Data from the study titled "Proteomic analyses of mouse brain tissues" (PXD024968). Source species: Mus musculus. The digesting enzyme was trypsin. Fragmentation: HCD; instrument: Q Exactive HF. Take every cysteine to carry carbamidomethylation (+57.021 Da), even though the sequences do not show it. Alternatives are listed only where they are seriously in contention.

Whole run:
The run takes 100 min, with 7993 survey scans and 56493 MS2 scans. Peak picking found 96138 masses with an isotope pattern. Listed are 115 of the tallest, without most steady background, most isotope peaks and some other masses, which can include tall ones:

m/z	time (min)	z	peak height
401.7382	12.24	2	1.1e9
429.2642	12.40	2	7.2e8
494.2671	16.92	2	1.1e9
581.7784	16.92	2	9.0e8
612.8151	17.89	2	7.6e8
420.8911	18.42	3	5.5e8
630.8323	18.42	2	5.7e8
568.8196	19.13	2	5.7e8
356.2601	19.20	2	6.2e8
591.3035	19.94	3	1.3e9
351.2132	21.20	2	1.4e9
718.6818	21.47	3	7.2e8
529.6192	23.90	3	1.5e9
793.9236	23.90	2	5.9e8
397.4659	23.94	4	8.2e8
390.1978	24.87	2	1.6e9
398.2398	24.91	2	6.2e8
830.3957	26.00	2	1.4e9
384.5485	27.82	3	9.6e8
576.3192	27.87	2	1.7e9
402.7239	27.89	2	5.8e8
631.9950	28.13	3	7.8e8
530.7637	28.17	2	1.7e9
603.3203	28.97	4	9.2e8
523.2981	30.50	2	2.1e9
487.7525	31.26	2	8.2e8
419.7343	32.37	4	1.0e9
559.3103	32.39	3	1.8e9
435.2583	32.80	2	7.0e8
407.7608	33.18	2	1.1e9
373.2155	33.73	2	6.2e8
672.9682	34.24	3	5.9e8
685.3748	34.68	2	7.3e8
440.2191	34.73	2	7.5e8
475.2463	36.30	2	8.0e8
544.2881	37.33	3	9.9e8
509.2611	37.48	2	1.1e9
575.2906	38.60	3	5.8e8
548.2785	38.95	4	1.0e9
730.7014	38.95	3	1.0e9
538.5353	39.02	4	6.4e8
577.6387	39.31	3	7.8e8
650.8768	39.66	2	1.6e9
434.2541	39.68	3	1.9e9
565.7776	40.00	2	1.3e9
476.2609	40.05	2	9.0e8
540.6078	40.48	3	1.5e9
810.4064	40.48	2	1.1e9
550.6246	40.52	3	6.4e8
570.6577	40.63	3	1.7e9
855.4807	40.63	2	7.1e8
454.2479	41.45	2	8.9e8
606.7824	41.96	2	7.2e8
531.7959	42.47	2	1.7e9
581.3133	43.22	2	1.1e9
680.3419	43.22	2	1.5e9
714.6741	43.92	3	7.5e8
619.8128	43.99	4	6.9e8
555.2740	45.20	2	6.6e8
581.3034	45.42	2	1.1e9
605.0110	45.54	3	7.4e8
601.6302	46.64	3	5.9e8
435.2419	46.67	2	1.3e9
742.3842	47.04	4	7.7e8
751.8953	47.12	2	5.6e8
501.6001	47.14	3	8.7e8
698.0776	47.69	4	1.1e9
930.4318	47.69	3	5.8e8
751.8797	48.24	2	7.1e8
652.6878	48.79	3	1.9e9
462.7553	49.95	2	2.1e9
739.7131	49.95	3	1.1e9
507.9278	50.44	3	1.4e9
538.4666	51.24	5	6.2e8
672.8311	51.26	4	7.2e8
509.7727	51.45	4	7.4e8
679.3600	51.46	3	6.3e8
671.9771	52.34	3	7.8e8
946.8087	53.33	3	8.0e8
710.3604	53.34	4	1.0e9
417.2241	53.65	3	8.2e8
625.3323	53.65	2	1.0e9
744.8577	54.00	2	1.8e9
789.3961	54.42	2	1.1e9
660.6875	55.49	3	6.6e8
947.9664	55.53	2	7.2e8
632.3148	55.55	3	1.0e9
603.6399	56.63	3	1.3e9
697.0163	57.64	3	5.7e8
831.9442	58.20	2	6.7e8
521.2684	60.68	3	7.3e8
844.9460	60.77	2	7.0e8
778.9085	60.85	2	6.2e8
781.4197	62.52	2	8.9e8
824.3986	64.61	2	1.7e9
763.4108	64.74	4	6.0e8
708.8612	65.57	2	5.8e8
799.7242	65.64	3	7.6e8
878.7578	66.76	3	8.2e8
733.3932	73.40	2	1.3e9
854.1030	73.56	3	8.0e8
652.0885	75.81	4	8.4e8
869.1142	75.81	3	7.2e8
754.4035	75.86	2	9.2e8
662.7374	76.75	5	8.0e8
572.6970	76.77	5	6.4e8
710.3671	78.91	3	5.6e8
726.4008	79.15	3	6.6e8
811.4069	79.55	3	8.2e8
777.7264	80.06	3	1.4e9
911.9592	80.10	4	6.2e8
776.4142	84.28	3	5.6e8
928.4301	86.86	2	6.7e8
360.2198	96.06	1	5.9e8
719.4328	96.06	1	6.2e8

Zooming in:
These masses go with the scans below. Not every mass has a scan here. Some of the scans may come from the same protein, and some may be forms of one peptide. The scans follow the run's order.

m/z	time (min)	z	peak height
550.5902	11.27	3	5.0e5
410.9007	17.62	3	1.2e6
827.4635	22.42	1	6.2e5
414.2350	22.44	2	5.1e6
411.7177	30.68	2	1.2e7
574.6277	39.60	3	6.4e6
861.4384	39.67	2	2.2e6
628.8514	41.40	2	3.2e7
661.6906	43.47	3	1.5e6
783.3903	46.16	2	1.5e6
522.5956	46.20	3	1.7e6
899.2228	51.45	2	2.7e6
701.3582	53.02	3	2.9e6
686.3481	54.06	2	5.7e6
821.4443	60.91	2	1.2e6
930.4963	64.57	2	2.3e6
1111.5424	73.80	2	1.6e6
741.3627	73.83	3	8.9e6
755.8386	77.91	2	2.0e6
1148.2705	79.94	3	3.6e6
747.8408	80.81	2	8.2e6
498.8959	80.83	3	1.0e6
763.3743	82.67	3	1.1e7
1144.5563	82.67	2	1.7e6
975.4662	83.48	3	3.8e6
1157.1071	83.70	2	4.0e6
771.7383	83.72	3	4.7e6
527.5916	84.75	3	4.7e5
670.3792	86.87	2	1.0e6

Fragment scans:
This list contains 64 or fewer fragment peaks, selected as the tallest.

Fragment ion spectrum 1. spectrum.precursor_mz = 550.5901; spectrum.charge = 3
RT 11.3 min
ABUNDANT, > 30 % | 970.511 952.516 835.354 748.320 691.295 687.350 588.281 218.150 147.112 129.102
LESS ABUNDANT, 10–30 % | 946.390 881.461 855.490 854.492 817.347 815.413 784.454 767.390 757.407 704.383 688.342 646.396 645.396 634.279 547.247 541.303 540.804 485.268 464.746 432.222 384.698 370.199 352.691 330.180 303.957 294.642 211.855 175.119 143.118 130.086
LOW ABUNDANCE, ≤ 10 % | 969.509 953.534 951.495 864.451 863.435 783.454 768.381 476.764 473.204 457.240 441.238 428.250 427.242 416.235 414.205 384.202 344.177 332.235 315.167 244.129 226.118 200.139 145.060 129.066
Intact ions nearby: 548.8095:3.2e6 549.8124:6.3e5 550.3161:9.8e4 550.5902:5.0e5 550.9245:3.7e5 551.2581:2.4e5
Hits:
1) MAK[Methyl]AGDVQSGGSDQER: likely
2) MAKAGD[Methyl]VQSGGSDQER: unlikely
Localization is not certain.
Source protein: Ryanodine receptor 1 (Ryr1, E9PZQ0)
Labelled peaks (top candidate): y1 = 175.119; y3 = 432.222; y4 = 547.247; y5 = 634.279; y6 = 691.295; y7 = 748.320; y8 = 835.354; b4 = 416.235; b6 = 588.281; b6++ = 294.642; b7 = 687.350; b7++ = 344.177; b8 = 815.413; y3-H2O = 414.205; y8-H2O = 817.347; y9-NH3 = 946.390; y9-H2O++ = 473.204; internal AG = 129.066; internal SG = 145.060; internal VQS = 315.167

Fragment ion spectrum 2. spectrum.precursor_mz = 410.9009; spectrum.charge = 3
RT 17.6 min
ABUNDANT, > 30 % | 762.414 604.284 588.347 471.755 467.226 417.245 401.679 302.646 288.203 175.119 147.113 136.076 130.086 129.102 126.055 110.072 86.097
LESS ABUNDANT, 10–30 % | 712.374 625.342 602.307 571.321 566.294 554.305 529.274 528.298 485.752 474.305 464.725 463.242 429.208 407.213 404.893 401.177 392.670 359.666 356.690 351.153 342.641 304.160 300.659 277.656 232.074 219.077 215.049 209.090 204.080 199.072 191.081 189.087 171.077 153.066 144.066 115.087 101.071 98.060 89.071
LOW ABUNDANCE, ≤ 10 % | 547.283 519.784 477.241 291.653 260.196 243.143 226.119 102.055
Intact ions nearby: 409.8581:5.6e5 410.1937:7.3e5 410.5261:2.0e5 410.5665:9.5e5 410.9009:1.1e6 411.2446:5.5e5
Hits:
1) DREKAQELLK selected as M+1: confident
Source protein: Ryanodine receptor 1 (Ryr1, E9PZQ0)
Labelled peaks: y1 = 147.113; y2 = 260.196; b3 = 401.177; b4 = 529.274; b5++ = 300.659; b7++ = 429.208; b8++ = 485.752; y1-H2O = 129.102; y1-NH3 = 130.086; b5-H2O++ = 291.653; b8-NH3++ = 477.241; parent-NH3+++ = 404.893; imm. L/I = 86.097; imm. Q = 101.071; imm. E = 102.055

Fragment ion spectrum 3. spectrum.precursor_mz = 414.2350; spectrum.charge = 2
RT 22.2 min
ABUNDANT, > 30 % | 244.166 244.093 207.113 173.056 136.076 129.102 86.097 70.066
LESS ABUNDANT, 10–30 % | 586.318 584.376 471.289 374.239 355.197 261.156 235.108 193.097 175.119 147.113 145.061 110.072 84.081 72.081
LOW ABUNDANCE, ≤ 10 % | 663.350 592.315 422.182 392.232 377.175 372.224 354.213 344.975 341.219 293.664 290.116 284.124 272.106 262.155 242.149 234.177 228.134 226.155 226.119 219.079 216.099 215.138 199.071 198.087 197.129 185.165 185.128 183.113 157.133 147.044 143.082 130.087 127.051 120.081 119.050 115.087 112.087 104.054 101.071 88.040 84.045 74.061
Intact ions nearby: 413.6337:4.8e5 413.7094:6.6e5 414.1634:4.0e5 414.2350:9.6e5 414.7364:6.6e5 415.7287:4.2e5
Hits:
1) DGALVQPK: confident
Source protein: Ryanodine receptor 1 (Ryr1, E9PZQ0)
Labelled peaks: y1 = 147.113; y2 = 244.166; y3 = 372.224; y4 = 471.289; y5 = 584.376; b2 = 173.056; b3 = 244.093; y1-H2O = 129.102; y1-NH3 = 130.087; y2-H2O = 226.155; y3-H2O = 354.213; y3-NH3 = 355.197; b7-H2O = 663.350; a1 = 88.040; a2 = 145.061; a3 = 216.099; internal AL-CO = 157.133; internal AL = 185.128; internal QP = 226.119; internal VQ = 228.134; internal GAL = 242.149; internal LVQ = 341.219; imm. P = 70.066; imm. V = 72.081; imm. Q-NH3 = 84.045; imm. K-NH3 = 84.081; imm. L/I = 86.097; imm. Q = 101.071

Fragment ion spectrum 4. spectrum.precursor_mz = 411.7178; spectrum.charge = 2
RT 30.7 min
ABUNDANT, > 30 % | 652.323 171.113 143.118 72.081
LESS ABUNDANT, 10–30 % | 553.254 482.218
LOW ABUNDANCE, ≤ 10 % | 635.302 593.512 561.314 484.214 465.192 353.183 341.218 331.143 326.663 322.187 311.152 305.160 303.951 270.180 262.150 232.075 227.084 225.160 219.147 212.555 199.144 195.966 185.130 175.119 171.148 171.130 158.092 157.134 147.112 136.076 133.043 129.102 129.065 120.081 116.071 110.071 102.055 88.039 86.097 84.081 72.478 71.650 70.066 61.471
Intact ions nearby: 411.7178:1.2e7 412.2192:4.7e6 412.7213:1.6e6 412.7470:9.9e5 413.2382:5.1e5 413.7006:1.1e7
Hits:
1) AVVACFR: confident
Source protein: Ryanodine receptor 1 (Ryr1, E9PZQ0) (or a close relative)
Labelled peaks: y1 = 175.119; y2 = 322.187; y3 = 482.218; y4 = 553.254; y5 = 652.323; y5++ = 326.663; b2 = 171.113; b3 = 270.180; b4 = 341.218; y1-NH3 = 158.092; y2-NH3 = 305.160; y3-NH3 = 465.192; y5-NH3 = 635.302; a2 = 143.118; internal VV-CO = 171.148; internal VV = 199.144; internal AC = 232.075; internal VAC = 331.143; imm. V = 72.081; imm. F = 120.081; imm. C(cam) = 133.043

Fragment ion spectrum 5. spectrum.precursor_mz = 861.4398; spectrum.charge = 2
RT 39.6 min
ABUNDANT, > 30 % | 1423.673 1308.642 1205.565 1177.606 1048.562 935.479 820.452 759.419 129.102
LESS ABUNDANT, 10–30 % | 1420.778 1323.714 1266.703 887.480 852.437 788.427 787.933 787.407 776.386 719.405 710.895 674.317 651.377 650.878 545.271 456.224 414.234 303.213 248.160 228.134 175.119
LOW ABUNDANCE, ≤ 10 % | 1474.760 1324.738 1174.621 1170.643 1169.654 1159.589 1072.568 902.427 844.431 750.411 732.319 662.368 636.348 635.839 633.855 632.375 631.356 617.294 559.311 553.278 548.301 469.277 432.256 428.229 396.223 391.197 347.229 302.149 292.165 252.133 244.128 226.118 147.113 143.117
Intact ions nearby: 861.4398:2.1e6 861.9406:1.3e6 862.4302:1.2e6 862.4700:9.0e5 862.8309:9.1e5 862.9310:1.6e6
Hits:
1) GLKDMELDTSSIEKR: confident
Source protein: Ryanodine receptor 1 (Ryr1, E9PZQ0)
Labelled peaks: y1 = 175.119; y2 = 303.213; y3 = 432.256; y5 = 632.375; y6 = 719.405; y7 = 820.452; y8 = 935.479; y9 = 1048.562; y10 = 1177.606; y11 = 1308.642; y12 = 1423.673; y13++ = 776.386; b4 = 414.234; b5 = 545.271; b6 = 674.317; b7 = 787.407; b8 = 902.427; y10-H2O = 1159.589; b4-H2O = 396.223; a2 = 143.117; parent-H2O++ = 852.437; internal KD = 244.128
Looks chimeric with: FGPPGPPGKPEISNVTK (2+, m/z 861.47): y1 = 147.113; y2 = 248.160; b3 = 302.149; y3 = 347.229; b5 = 456.224; y5 = 548.301; b6 = 553.278; y8 = 887.480; y11 = 1169.654; b12 = 1174.621; y12 = 1266.703; y14 = 1420.778; b15 = 1474.760

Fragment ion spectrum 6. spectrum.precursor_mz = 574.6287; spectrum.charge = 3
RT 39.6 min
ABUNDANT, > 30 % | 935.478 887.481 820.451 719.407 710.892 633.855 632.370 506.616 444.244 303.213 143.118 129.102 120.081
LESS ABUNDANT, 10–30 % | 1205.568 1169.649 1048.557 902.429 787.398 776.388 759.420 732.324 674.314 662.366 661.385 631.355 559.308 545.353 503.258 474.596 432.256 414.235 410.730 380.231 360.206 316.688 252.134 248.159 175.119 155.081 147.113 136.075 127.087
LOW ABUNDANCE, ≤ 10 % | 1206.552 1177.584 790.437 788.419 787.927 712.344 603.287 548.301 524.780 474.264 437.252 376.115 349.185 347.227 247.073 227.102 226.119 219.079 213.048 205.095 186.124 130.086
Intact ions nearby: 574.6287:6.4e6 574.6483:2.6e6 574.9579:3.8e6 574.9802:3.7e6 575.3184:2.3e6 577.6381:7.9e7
The same neutral mass as scan 5, in a different charge state and at about the same time. The peaks in common include scan 5's y3, y5, y6, y7, y8, y9, y10 and y13++.
Hits:
1) GLKDMELDTSSIEKR: confident
Source protein: Ryanodine receptor 1 (Ryr1, E9PZQ0)
Labelled peaks: y1 = 175.119; y2 = 303.213; y3 = 432.256; y5 = 632.370; y5++ = 316.688; y6 = 719.407; y6++ = 360.206; y7 = 820.451; y7++ = 410.730; y8 = 935.478; y9 = 1048.557; y9++ = 524.780; y10 = 1177.584; y12++ = 712.344; y13++ = 776.388; b4 = 414.235; b6 = 674.314; b7 = 787.398; b8 = 902.429; a2 = 143.118; internal DME = 376.115
Looks chimeric with: FGPPGPPGKPEISNVTK (3+, m/z 574.65): y1 = 147.113; b2 = 205.095; y2 = 248.159; y3 = 347.227; y5 = 548.301; y6 = 661.385; y8 = 887.481; y11 = 1169.649

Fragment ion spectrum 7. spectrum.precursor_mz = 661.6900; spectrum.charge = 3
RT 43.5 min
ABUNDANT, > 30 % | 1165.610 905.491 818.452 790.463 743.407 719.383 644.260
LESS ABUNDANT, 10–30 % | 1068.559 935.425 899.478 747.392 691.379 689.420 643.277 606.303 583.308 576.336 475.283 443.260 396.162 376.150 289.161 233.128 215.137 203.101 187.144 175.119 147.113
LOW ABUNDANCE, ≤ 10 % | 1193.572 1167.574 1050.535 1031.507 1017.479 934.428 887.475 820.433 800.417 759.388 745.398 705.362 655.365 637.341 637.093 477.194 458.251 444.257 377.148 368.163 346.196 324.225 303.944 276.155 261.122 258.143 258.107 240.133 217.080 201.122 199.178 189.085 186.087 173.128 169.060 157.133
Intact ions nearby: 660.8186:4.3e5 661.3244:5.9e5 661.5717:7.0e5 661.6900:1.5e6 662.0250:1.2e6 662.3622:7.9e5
Hits:
1) GGGSHPLLVPYDTLTAKEK: confident
Source protein: Ryanodine receptor 1 (Ryr1, E9PZQ0) (or a close relative)
Labelled peaks: y1 = 147.113; y2 = 276.155; y4 = 475.283; y5 = 576.336; y6 = 689.420; y7 = 790.463; y8 = 905.491; y9 = 1068.559; y10 = 1165.610; y10++ = 583.308; b5 = 396.162; b7 = 606.303; b8 = 719.383; b9 = 818.452; b10++ = 458.251; y2-H2O = 258.143; y8-H2O = 887.475; y9-H2O = 1050.535; internal TL-CO = 187.144; internal DT-CO = 189.085; internal TL = 215.137; internal DT = 217.080; internal PY-CO = 233.128; internal PY = 261.122; internal PLL = 324.225; internal PYD = 376.150; internal PYDT = 477.194

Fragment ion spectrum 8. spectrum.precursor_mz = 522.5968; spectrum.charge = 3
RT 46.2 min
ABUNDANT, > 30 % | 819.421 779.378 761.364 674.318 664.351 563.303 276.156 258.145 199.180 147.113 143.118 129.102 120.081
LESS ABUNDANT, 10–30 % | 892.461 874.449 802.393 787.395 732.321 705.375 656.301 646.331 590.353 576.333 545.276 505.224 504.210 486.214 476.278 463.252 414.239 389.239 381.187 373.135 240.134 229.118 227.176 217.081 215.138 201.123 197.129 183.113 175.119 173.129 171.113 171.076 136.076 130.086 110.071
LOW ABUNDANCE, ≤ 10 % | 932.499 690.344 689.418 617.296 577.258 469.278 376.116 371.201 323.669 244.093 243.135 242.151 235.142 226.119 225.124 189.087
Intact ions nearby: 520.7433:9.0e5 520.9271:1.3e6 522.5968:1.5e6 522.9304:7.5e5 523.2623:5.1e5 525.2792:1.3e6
Compared with scan 6, this peptide measures about 156.10 Da lighter. Recurring here: that scan's b4, b6 and b7. Shifted by that mass: that scan's y2 to 147.113 (y1 here), y3 to 276.156 (y2 here), y6 to 563.303 (y5 here), y7 to 664.351 (y6 here), y8 to 779.378 (y7 here).
Hits:
1) GLKDMELDTSSIEK: confident
Source protein: Ryanodine receptor 1 (Ryr1, E9PZQ0)
Labelled peaks: y1 = 147.113; y2 = 276.156; y3 = 389.239; y5 = 563.303; y6 = 664.351; y7 = 779.378; y8 = 892.461; b2 = 171.113; b4 = 414.239; b5 = 545.276; b6 = 674.318; b7 = 787.395; y1-H2O = 129.102; y1-NH3 = 130.086; y2-H2O = 258.145; y7-H2O = 761.364; y7-H2O++ = 381.187; y8-H2O = 874.449; b6-H2O = 656.301; a2 = 143.118; internal TS-H2O = 171.076; internal SI-CO = 173.129; internal SI-H2O = 183.113; internal TS = 189.087; internal SI = 201.123; internal EL-CO = 215.138; internal DT = 217.081; internal EL-H2O = 225.124; internal LD = 229.118; internal EL = 243.135; internal DME = 376.116; internal KDME = 504.210

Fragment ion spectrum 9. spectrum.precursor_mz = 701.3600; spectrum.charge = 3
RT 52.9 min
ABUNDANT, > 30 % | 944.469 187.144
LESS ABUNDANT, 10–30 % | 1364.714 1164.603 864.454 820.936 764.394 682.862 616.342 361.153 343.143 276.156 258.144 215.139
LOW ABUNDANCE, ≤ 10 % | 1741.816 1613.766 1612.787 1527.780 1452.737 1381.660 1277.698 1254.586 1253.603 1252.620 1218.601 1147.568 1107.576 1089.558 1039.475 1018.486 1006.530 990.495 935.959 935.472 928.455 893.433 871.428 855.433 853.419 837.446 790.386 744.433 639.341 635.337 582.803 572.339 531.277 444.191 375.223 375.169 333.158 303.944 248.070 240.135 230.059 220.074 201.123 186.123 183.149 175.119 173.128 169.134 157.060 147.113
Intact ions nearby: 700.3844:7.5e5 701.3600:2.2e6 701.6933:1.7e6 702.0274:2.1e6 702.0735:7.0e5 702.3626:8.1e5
Hits:
1) TLCSIYSLGTTRNPYVEK: confident
Source protein: Ryanodine receptor 1 (Ryr1, E9PZQ0)
Labelled peaks: y1 = 147.113; y2 = 276.156; y3 = 375.223; y5 = 635.337; y8 = 1006.530; y9 = 1107.576; y10 = 1164.603; y10++ = 582.803; y11 = 1277.698; y11++ = 639.341; y12 = 1364.714; y12++ = 682.862; y13 = 1527.780; y13++ = 764.394; y14++ = 820.936; y15++ = 864.454; y16++ = 944.469; b2 = 215.139; b3 = 375.169; y2-H2O = 258.144; y9-H2O = 1089.558; y10-NH3 = 1147.568; y16-H2O++ = 935.472; y16-NH3++ = 935.959; b4-H2O = 444.191; a2 = 187.144; internal SI-CO = 173.128; internal SI = 201.123; internal CS-CO = 220.074; internal CS-H2O = 230.059; internal CS = 248.070; internal LCS-H2O = 343.143; internal LCS = 361.153

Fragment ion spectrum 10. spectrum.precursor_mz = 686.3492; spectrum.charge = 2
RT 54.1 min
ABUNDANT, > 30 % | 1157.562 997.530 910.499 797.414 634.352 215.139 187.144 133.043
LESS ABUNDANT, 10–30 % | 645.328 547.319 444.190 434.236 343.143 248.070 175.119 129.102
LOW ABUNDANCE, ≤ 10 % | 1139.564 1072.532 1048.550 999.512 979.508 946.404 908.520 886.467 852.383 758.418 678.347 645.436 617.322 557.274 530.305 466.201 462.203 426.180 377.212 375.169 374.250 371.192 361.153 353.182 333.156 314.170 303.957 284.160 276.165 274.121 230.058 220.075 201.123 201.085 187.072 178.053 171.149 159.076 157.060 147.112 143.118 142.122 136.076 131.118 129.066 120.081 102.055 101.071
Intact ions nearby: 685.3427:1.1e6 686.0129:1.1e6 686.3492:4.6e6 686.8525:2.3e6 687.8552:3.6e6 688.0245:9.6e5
Relative to scan 9, the neutral mass is about 730.37 Da lighter. Shared peaks include scan 9's b2 and b3. Shifted by that mass: scan 9's y10 to 434.236 (y4 here), y11 to 547.319 (y5 here), y12 to 634.352 (y6 here), y13 to 797.414 (y7 here).
Hits:
1) TLCSIYSLGTTR: confident
Source protein: Ryanodine receptor 1 (Ryr1, E9PZQ0)
Labelled peaks: y1 = 175.119; y2 = 276.165; y3 = 377.212; y4 = 434.236; y5 = 547.319; y6 = 634.352; y7 = 797.414; y8 = 910.499; y9 = 997.530; y10 = 1157.562; b2 = 215.139; b3 = 375.169; b4 = 462.203; y6-NH3 = 617.322; b4-H2O = 444.190; b5-H2O = 557.274; a2 = 187.144; internal GT = 159.076; internal SI = 201.123; internal CS-CO = 220.075; internal CS-H2O = 230.058; internal CS = 248.070; internal LC = 274.121; internal LCS-H2O = 343.143; internal LCS = 361.153; imm. C(cam) = 133.043; imm. Y = 136.076

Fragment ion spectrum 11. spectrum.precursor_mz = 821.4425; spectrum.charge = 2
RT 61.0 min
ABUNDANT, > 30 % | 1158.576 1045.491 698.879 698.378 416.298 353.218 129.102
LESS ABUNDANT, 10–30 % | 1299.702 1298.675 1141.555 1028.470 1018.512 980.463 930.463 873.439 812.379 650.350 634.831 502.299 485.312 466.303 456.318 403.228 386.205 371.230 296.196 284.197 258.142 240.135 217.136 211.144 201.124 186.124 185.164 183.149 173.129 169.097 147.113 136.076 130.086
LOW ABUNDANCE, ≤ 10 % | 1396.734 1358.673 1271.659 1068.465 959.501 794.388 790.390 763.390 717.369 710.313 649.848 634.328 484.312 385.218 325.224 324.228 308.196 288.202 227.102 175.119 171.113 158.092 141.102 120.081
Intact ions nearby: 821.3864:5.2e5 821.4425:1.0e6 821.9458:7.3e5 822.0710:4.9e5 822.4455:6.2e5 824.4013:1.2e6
Hits:
1) LGISILN[Deamidated]GGNAEVQQK: confident
Source protein: Ryanodine receptor 1 (Ryr1, E9PZQ0)
Labelled peaks: y1 = 147.113; y3 = 403.228; y4 = 502.299; y8 = 873.439; y9 = 930.463; y10 = 1045.491; y11 = 1158.576; y12 = 1271.659; b2 = 171.113; b3 = 284.197; b4 = 371.230; b5 = 484.312; y1-H2O = 129.102; y1-NH3 = 130.086; y2-NH3 = 258.142; y3-H2O = 385.218; y3-NH3 = 386.205; y10-NH3 = 1028.470; y11-NH3 = 1141.555; b4-H2O = 353.218; b5-H2O = 466.303; a5 = 456.318

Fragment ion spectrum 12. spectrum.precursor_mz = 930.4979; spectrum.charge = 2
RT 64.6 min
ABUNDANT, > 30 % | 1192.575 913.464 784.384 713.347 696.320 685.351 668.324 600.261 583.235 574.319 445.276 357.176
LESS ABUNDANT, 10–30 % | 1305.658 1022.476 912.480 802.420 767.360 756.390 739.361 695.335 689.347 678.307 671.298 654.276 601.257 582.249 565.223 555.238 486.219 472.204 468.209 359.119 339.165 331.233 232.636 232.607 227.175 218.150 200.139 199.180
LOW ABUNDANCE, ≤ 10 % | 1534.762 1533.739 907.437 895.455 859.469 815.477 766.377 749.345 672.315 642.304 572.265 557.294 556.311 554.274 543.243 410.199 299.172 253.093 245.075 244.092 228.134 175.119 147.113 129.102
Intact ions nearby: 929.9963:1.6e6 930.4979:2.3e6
Hits:
1) IIVNNLGIDEASWMKR selected as M+1: likely
Source protein: Ryanodine receptor 1 (Ryr1, E9PZQ0), if the peptide is right
Labelled peaks: y1 = 175.119; y7 = 907.437; y8 = 1022.476; y10 = 1192.575; y11 = 1305.658; y13 = 1533.739; b2 = 227.175; y5-H2O = 689.347; a2 = 199.180

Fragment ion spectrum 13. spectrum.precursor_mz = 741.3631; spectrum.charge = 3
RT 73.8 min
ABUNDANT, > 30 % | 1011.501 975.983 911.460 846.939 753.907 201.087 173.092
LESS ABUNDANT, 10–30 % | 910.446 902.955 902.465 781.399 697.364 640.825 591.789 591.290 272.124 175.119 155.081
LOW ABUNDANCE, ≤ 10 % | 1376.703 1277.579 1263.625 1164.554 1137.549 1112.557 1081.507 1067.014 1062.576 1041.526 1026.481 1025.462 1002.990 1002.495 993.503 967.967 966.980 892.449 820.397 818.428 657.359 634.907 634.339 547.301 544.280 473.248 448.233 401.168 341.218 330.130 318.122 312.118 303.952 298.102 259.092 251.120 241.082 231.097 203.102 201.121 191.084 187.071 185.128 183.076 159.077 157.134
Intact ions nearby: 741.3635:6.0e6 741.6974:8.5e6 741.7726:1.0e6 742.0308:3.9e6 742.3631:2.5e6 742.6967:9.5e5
Hits:
1) AEAEEGELLVRDEFSVLCR: confident
Source protein: Ryanodine receptor 1 (Ryr1, E9PZQ0)
Labelled peaks: y1 = 175.119; y3 = 448.233; y4 = 547.301; y5 = 634.339; y6 = 781.399; y7 = 910.446; y8 = 1025.462; y9++ = 591.290; y10++ = 640.825; y11++ = 697.364; y12++ = 753.907; y13++ = 818.428; y14++ = 846.939; y15++ = 911.460; y16++ = 975.983; y17++ = 1011.501; b2 = 201.087; b3 = 272.124; b4 = 401.168; y2-NH3 = 318.122; y9-NH3 = 1164.554; y11-NH3 = 1376.703; y15-NH3++ = 902.955; y16-H2O++ = 966.980; y17-H2O++ = 1002.495; y17-NH3++ = 1002.990; y18-H2O++ = 1067.014; b2-H2O = 183.076; a2 = 173.092; internal EG-CO = 159.077; internal EG = 187.071; internal EE-CO = 231.097; internal EE-H2O = 241.082; internal EE = 259.092; internal EAE-H2O = 312.118; internal EAE = 330.130; y9++ isotope = 591.789

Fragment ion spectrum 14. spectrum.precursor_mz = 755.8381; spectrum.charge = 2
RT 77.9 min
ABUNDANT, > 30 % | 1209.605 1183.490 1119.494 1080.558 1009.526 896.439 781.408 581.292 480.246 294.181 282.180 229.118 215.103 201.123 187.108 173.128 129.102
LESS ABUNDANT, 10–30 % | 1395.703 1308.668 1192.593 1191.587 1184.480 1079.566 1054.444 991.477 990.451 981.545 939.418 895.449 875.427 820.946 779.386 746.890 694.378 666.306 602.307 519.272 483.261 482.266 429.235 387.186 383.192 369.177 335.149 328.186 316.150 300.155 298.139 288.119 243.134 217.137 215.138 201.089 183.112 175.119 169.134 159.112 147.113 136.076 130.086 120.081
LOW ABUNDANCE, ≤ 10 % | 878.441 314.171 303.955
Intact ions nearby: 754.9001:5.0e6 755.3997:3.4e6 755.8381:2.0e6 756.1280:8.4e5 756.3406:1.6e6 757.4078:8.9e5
Hits:
1) DVIEDCLM[Oxidation]ALCR: confident
Source protein: Ryanodine receptor 1 (Ryr1, E9PZQ0)
Labelled peaks: y1 = 175.119; y2 = 335.149; y4 = 519.272; y5 = 666.306; y6 = 779.386; y7 = 939.418; y8 = 1054.444; y9 = 1183.490; b2 = 215.103; b3 = 328.186; y5-CH4SO = 602.307; y7-CH4SO = 875.427; y8-CH4SO = 990.451; y9-CH4SO = 1119.494; a2 = 187.108
Looks chimeric with: LSVEALNSLTGEFK (2+, m/z 754.40): y1 = 147.113; b2 = 201.123; y2 = 294.181; b4 = 429.235; y4 = 480.246; y5 = 581.292; y6 = 694.378; y7 = 781.408; y8 = 895.449; y10 = 1079.566

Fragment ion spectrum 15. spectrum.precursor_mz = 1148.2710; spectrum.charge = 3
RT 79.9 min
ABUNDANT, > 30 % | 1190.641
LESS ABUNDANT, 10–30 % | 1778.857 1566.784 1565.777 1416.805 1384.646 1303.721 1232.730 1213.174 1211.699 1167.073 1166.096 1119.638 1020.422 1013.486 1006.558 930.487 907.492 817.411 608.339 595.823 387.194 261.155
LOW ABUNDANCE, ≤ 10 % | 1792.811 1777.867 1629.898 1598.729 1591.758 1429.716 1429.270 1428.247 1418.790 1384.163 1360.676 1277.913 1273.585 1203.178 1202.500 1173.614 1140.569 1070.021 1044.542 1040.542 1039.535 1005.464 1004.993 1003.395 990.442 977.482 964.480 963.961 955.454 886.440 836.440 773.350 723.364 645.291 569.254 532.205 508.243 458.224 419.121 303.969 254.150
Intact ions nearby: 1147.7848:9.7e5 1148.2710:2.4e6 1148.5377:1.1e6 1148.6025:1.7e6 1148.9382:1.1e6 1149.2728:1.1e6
Hits:
1) ATVDAEGNFDPRPVETLNVIIPEKLDSFINK selected as M+1: confident
Source protein: Ryanodine receptor 1 (Ryr1, E9PZQ0)
Labelled peaks: y2 = 261.155; y5 = 608.339; y6 = 723.364; y7 = 836.440; y10 = 1190.641; y10++ = 595.823; y11 = 1303.721; y12 = 1416.805; y14 = 1629.898; y21++ = 1211.699; y25++ = 1428.247; b4 = 387.194; b5 = 458.224; b10 = 1020.422; b12 = 1273.585; b15 = 1598.729; b18++ = 963.961; b19++ = 1013.486; b20++ = 1070.021; y10-NH3 = 1173.614; y21-NH3++ = 1203.178; b3-H2O = 254.150; b6-H2O = 569.254; b10-NH3 = 1003.395; b18-NH3++ = 955.454; b19-NH3++ = 1004.993; b22-H2O++ = 1166.096

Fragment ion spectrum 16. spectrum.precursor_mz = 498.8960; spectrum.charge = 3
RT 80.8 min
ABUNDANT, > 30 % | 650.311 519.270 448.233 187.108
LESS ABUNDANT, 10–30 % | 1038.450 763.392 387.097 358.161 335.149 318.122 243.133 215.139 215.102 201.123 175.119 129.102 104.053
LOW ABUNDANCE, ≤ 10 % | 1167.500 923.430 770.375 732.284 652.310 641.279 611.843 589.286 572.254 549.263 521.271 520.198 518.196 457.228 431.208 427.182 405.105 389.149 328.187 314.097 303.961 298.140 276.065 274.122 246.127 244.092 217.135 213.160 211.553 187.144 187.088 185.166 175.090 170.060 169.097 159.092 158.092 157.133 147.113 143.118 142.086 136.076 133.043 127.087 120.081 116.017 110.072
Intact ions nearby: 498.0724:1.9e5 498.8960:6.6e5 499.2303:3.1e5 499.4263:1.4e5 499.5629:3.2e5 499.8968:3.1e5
Against scan 14, this peptide measures about 16.00 Da lighter. Recurring here: scan 14's b2, b3, y1, y2 and y4. Shifted by that mass: that scan's y5 to 650.311, y6 to 763.392, y7 to 923.430, y8 to 1038.450, y9 to 1167.500.
Hits:
1) DVIEDCLMALCR: confident
Source protein: Ryanodine receptor 1 (Ryr1, E9PZQ0)
Labelled peaks: y1 = 175.119; y2 = 335.149; y3 = 448.233; y4 = 519.270; y5 = 650.311; y6 = 763.392; y7 = 923.430; y8 = 1038.450; y9 = 1167.500; b2 = 215.102; b3 = 328.187; b4 = 457.228; b5 = 572.254; b6 = 732.284; y1-NH3 = 158.092; y2-NH3 = 318.122; y3-NH3 = 431.208; a2 = 187.108; internal VI-CO = 185.166; internal VI = 213.160; internal IE-CO = 215.139; internal IE = 243.133; internal CL-CO = 246.127; internal CL = 274.122; internal DC = 276.065; internal IED = 358.161; internal EDC-H2O = 387.097; internal DCL = 389.149; internal EDC = 405.105; imm. M = 104.053; imm. C(cam) = 133.043

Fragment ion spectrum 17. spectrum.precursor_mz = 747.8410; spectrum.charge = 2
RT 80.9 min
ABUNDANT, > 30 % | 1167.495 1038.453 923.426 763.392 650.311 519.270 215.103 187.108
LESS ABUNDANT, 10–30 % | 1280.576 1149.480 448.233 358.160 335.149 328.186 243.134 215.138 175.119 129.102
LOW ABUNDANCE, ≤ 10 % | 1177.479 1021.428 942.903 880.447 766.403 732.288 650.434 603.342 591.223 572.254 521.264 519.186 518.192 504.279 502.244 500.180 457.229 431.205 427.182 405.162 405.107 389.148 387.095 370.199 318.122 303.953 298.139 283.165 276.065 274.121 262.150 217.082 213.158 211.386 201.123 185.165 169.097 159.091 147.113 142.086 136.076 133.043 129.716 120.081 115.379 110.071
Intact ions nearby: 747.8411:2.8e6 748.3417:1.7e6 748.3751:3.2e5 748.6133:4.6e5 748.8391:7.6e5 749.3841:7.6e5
Same neutral mass as scan 16, in a different charge state and at about the same time. Recurring here: that scan's y2, y3, y4, y5, y6, y7, y8 and y9.
Hits:
1) DVIEDCLMALCR: confident
Source protein: Ryanodine receptor 1 (Ryr1, E9PZQ0)
Labelled peaks: y1 = 175.119; y2 = 335.149; y3 = 448.233; y4 = 519.270; y5 = 650.311; y6 = 763.392; y7 = 923.426; y8 = 1038.453; y9 = 1167.495; y10 = 1280.576; b2 = 215.103; b3 = 328.186; b4 = 457.229; b5 = 572.254; b6 = 732.288; y2-NH3 = 318.122; y3-NH3 = 431.205; y4-NH3 = 502.244; y8-NH3 = 1021.428; y9-H2O = 1149.480; a2 = 187.108; internal VI-CO = 185.165; internal VI = 213.158; internal IE-CO = 215.138; internal IE = 243.134; internal CL = 274.121; internal DC = 276.065; internal IED = 358.160; internal EDC-H2O = 387.095; internal DCL = 389.148; internal EDC = 405.107; internal CLM = 405.162; internal IEDC = 518.192; imm. C(cam) = 133.043

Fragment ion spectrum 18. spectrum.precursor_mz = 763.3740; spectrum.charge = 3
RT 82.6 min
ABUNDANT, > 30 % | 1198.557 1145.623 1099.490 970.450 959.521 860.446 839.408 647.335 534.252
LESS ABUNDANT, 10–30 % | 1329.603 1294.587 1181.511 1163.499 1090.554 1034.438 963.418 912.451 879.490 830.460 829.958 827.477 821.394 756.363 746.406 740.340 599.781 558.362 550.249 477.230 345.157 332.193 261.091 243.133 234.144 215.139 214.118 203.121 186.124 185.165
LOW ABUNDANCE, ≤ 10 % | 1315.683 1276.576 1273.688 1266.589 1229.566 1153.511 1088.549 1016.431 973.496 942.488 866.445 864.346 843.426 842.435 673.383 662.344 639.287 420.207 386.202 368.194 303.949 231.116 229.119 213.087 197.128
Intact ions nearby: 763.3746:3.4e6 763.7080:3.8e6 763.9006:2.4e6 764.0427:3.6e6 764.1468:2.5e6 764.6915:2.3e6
Hits:
1) ALGMHETVMEVMVNVLGGGESK: confident
Source protein: Ryanodine receptor 1 (Ryr1, E9PZQ0) (or a close relative)
Labelled peaks: y2 = 234.144; y4 = 420.207; y5 = 477.230; y6 = 534.252; y7 = 647.335; y8 = 746.406; y9 = 860.446; y10 = 959.521; y11 = 1090.554; b6 = 639.287; b7 = 740.340; b8 = 839.408; b9 = 970.450; b10 = 1099.490; b10++ = 550.249; b11 = 1198.557; b11++ = 599.781; b12 = 1329.603; b15++ = 821.394; y9-H2O = 842.435; y9-NH3 = 843.426; y10-NH3 = 942.488; internal VN-CO = 186.124; internal VM-CO = 203.121; internal VN = 214.118; internal EV = 229.119; internal VM = 231.116; internal ME = 261.091; internal MVN = 345.157
Looks chimeric with: WGEAGAEYVVESTGVFTTMEK (3+, m/z 764.36): y6 = 756.363; b8 = 864.346; y8 = 912.451; b9 = 963.418; y11 = 1229.566

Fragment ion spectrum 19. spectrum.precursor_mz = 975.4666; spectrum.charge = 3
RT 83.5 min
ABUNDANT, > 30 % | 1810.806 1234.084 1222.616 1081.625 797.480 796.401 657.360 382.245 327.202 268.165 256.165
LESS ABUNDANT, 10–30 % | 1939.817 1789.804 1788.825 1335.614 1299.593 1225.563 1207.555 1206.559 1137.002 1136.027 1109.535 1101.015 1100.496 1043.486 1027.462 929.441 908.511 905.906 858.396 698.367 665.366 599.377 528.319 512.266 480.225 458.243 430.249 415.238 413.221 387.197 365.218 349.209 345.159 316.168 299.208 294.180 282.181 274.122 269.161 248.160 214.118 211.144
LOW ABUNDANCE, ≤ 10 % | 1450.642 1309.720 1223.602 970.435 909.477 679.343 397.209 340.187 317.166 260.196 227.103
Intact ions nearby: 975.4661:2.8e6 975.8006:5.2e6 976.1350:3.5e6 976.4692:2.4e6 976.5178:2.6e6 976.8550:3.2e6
Hits:
1) LAAAMPVAFLEPELNEYNACSVYTTK and a sodium ion in place of a proton (+21.982 Da), position not fixed by the fragments: probable
Source protein: Ryanodine receptor 1 (Ryr1, E9PZQ0)
Labelled peaks: y2 = 248.160; y3 = 349.209; y4 = 512.266; y6 = 698.367; y7 = 858.396; y8 = 929.441; y9 = 1043.486; y10 = 1206.559; y11 = 1335.614; y15 = 1810.806; y15++ = 905.906; y16 = 1939.817; y16++ = 970.435; y18++ = 1100.496; y19++ = 1136.027; y21++ = 1234.084; y22++ = 1299.593; b3 = 256.165; b4 = 327.202; b5 = 458.243; y21-NH3++ = 1225.563; a4 = 299.208; a5 = 430.249; internal AAA = 214.118; internal EP = 227.103; internal PVA = 268.165; internal AAM = 274.122; internal LEP = 340.187; internal AAAM = 345.159; internal PVAFL = 528.319; internal PVAFLE = 657.360; y10 isotope = 1207.555

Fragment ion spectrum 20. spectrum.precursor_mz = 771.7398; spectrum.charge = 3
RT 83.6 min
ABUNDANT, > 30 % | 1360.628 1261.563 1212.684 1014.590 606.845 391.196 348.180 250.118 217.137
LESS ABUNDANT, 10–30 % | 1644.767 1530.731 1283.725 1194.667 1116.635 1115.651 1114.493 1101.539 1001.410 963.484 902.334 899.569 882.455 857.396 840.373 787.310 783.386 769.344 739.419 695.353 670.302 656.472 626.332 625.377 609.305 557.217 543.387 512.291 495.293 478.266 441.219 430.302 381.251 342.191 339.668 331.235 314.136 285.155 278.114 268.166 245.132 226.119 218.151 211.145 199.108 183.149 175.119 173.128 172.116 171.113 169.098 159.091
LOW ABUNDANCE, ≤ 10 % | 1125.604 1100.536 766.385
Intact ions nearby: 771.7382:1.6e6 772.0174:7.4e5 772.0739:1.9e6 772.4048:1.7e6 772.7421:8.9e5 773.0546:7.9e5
Hits:
1) MLPIGLNMCAPTDQDLIVLAK: confident
Source protein: Ryanodine receptor 1 (Ryr1, E9PZQ0)
Labelled peaks: y2 = 218.151; y3 = 331.235; y4 = 430.302; y5 = 543.387; y6 = 656.472; y8 = 899.569; y9 = 1014.590; y10 = 1115.651; y11 = 1212.684; y11++ = 606.845; y12 = 1283.725; b2 = 245.132; b3 = 342.191; b5 = 512.291; b6 = 625.377; b7 = 739.419; b10 = 1101.539; y11-H2O = 1194.667; a2 = 217.137; internal PIG = 268.166; internal GLN = 285.155; internal PTD = 314.136; internal LPIG = 381.251; internal PIGLN = 495.293; internal PIGLNM = 626.332; internal PTDQDL = 670.302

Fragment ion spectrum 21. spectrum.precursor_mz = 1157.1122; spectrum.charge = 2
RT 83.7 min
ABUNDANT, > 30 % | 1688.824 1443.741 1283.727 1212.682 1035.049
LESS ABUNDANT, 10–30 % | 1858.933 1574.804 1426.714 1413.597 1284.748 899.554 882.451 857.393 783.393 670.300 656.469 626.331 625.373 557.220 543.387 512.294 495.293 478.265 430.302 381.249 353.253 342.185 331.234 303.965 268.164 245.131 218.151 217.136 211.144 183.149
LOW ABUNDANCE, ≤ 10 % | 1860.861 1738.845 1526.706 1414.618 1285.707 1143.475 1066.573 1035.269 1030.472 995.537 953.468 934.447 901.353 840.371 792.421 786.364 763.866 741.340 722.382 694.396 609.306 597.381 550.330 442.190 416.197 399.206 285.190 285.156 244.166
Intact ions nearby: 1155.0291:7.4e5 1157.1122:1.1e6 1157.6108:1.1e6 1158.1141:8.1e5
The same neutral mass as scan 20, in a different charge state and at about the same time. Recurring here: scan 20's y2, y3, y4, y5, y6, y8, y11 and y12.
Hits:
1) MLPIGLNMCAPTDQDLIVLAK: probable
Source protein: Ryanodine receptor 1 (Ryr1, E9PZQ0)
Labelled peaks: y2 = 218.151; y3 = 331.234; y4 = 430.302; y5 = 543.387; y6 = 656.469; y8 = 899.554; y11 = 1212.682; y12 = 1283.727; y13 = 1443.741; y13++ = 722.382; y14 = 1574.804; y15 = 1688.824; y17 = 1858.933; y19++ = 1035.049; b2 = 245.131; b3 = 342.185; b5 = 512.294; b6 = 625.373; b9 = 1030.472; y13-NH3 = 1426.714; a2 = 217.136; a6 = 597.381; internal LP-CO = 183.149; internal LP = 211.144; internal PIG = 268.164; internal GLN = 285.156; internal LPIG = 381.249; internal GLNM = 416.197; internal PTDQ = 442.190; internal PIGLN = 495.293; internal PTDQD = 557.220; internal PIGLNM = 626.331; internal PTDQDL = 670.300

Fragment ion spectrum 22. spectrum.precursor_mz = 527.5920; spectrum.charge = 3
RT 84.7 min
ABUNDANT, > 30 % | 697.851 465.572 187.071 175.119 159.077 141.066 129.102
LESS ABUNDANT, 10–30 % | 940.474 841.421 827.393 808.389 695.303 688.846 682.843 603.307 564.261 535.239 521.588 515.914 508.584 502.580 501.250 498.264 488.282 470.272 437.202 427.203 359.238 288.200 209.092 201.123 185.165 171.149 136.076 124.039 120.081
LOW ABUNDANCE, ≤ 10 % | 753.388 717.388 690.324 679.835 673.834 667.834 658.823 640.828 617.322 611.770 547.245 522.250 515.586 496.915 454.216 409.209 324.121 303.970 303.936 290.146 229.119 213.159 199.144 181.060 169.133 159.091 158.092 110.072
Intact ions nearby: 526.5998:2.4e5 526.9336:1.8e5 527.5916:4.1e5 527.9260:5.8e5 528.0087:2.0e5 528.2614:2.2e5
Hits:
1) GEGGSGLLAAIEEAIR with a calcium ion in place of two protons (+37.947 Da); the site is not settled: possible
Source protein: Ryanodine receptor 1 (Ryr1, E9PZQ0), if the peptide is right
Labelled peaks: y1 = 175.119; y2 = 288.200; y3 = 359.238; y4 = 488.282; y12++ = 640.828; y14++ = 697.851; y14+++ = 465.572; y15+++ = 508.584; b2 = 187.071; y1-NH3 = 158.092; y4-H2O = 470.272; y14-H2O++ = 688.846; a2 = 159.077; parent-H2O+++ = 521.588

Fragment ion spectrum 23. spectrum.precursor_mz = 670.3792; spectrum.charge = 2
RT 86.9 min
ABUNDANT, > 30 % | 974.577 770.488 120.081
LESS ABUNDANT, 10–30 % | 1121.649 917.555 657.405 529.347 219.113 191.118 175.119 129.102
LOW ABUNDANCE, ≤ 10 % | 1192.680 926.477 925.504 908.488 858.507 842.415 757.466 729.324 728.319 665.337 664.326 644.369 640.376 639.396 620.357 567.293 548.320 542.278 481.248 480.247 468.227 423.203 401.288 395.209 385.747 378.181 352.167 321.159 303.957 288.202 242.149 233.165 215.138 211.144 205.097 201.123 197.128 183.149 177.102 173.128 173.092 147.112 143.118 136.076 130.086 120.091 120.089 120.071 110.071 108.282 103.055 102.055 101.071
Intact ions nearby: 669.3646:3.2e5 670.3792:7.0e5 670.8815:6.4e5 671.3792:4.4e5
Hits:
1) FAFGFLQQLLR: confident
Source protein: Ryanodine receptor 1 (Ryr1, E9PZQ0)
Labelled peaks: y1 = 175.119; y2 = 288.202; y3 = 401.288; y4 = 529.347; y5 = 657.405; y6 = 770.488; y6++ = 385.747; y7 = 917.555; y8 = 974.577; y9 = 1121.649; y10 = 1192.680; b2 = 219.113; b4 = 423.203; y5-NH3 = 640.376; b6-H2O = 665.337; a2 = 191.118; a4 = 395.209; internal FG-CO = 177.102; internal FG = 205.097; internal LQ = 242.149; internal FGF = 352.167; imm. Q = 101.071; imm. F = 120.081

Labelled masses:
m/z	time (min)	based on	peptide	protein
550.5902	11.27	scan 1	MAK[Methyl]AGDVQSGGSDQER (site uncertain)	Ryr1
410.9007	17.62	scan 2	DREKAQELLK selected as M+1	Ryr1
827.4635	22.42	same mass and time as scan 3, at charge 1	DGALVQPK	Ryr1
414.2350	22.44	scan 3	DGALVQPK	Ryr1
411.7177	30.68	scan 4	AVVACFR	Ryr1 (or a close relative)
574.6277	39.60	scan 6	GLKDMELDTSSIEKR	Ryr1
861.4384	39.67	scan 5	GLKDMELDTSSIEKR	Ryr1
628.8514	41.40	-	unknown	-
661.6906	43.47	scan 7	GGGSHPLLVPYDTLTAKEK	Ryr1 (or a close relative)
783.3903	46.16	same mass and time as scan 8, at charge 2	GLKDMELDTSSIEK	Ryr1
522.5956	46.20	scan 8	GLKDMELDTSSIEK	Ryr1
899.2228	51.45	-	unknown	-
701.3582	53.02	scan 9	TLCSIYSLGTTRNPYVEK	Ryr1
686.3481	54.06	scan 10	TLCSIYSLGTTR	Ryr1
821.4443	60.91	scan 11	LGISILN[Deamidated]GGNAEVQQK	Ryr1
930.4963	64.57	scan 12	IIVNNLGIDEASWMKR selected as M+1 (uncertain)	Ryr1, if the peptide is right
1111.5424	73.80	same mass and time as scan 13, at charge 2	AEAEEGELLVRDEFSVLCR	Ryr1
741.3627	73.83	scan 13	AEAEEGELLVRDEFSVLCR	Ryr1
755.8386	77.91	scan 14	DVIEDCLM[Oxidation]ALCR	Ryr1
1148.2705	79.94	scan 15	ATVDAEGNFDPRPVETLNVIIPEKLDSFINK selected as M+1	Ryr1
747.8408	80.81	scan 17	DVIEDCLMALCR	Ryr1
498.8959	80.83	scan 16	DVIEDCLMALCR	Ryr1
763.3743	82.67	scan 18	ALGMHETVMEVMVNVLGGGESK	Ryr1 (or a close relative)
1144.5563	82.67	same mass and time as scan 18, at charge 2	ALGMHETVMEVMVNVLGGGESK	Ryr1 (or a close relative)
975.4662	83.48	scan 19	LAAAMPVAFLEPELNEYNACSVYTTK plus a sodium ion in place of a proton (+21.982 Da), site not determined	Ryr1
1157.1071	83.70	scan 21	MLPIGLNMCAPTDQDLIVLAK	Ryr1
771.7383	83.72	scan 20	MLPIGLNMCAPTDQDLIVLAK	Ryr1
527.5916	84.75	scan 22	GEGGSGLLAAIEEAIR plus a calcium ion in place of two protons (+37.947 Da), site not determined (only a guess)	Ryr1, if the peptide is right
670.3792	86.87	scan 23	FAFGFLQQLLR	Ryr1

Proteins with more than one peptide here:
- Scans 1, 2, 3, 4, 5, 6, 7, 8, 9, 10, 11, 13, 14, 15, 16, 17, 18, 19, 20, 21 and 23: 17 peptides of Ryanodine receptor 1 (Ryr1, E9PZQ0). These scans cover residues 2201-2222, 2483-2490, 2602-2613, 2728-2758, 2899-2917, 2920-2929, 2941-2966, 3169-3186, 3198-3223, 3386-3404, 3479-3494, 3518-3538, 3632-3638 and 3803-3818 of its 5035 residues. 3 of the peptides could also come from a close relative. Scans 12 and 22 may belong here too.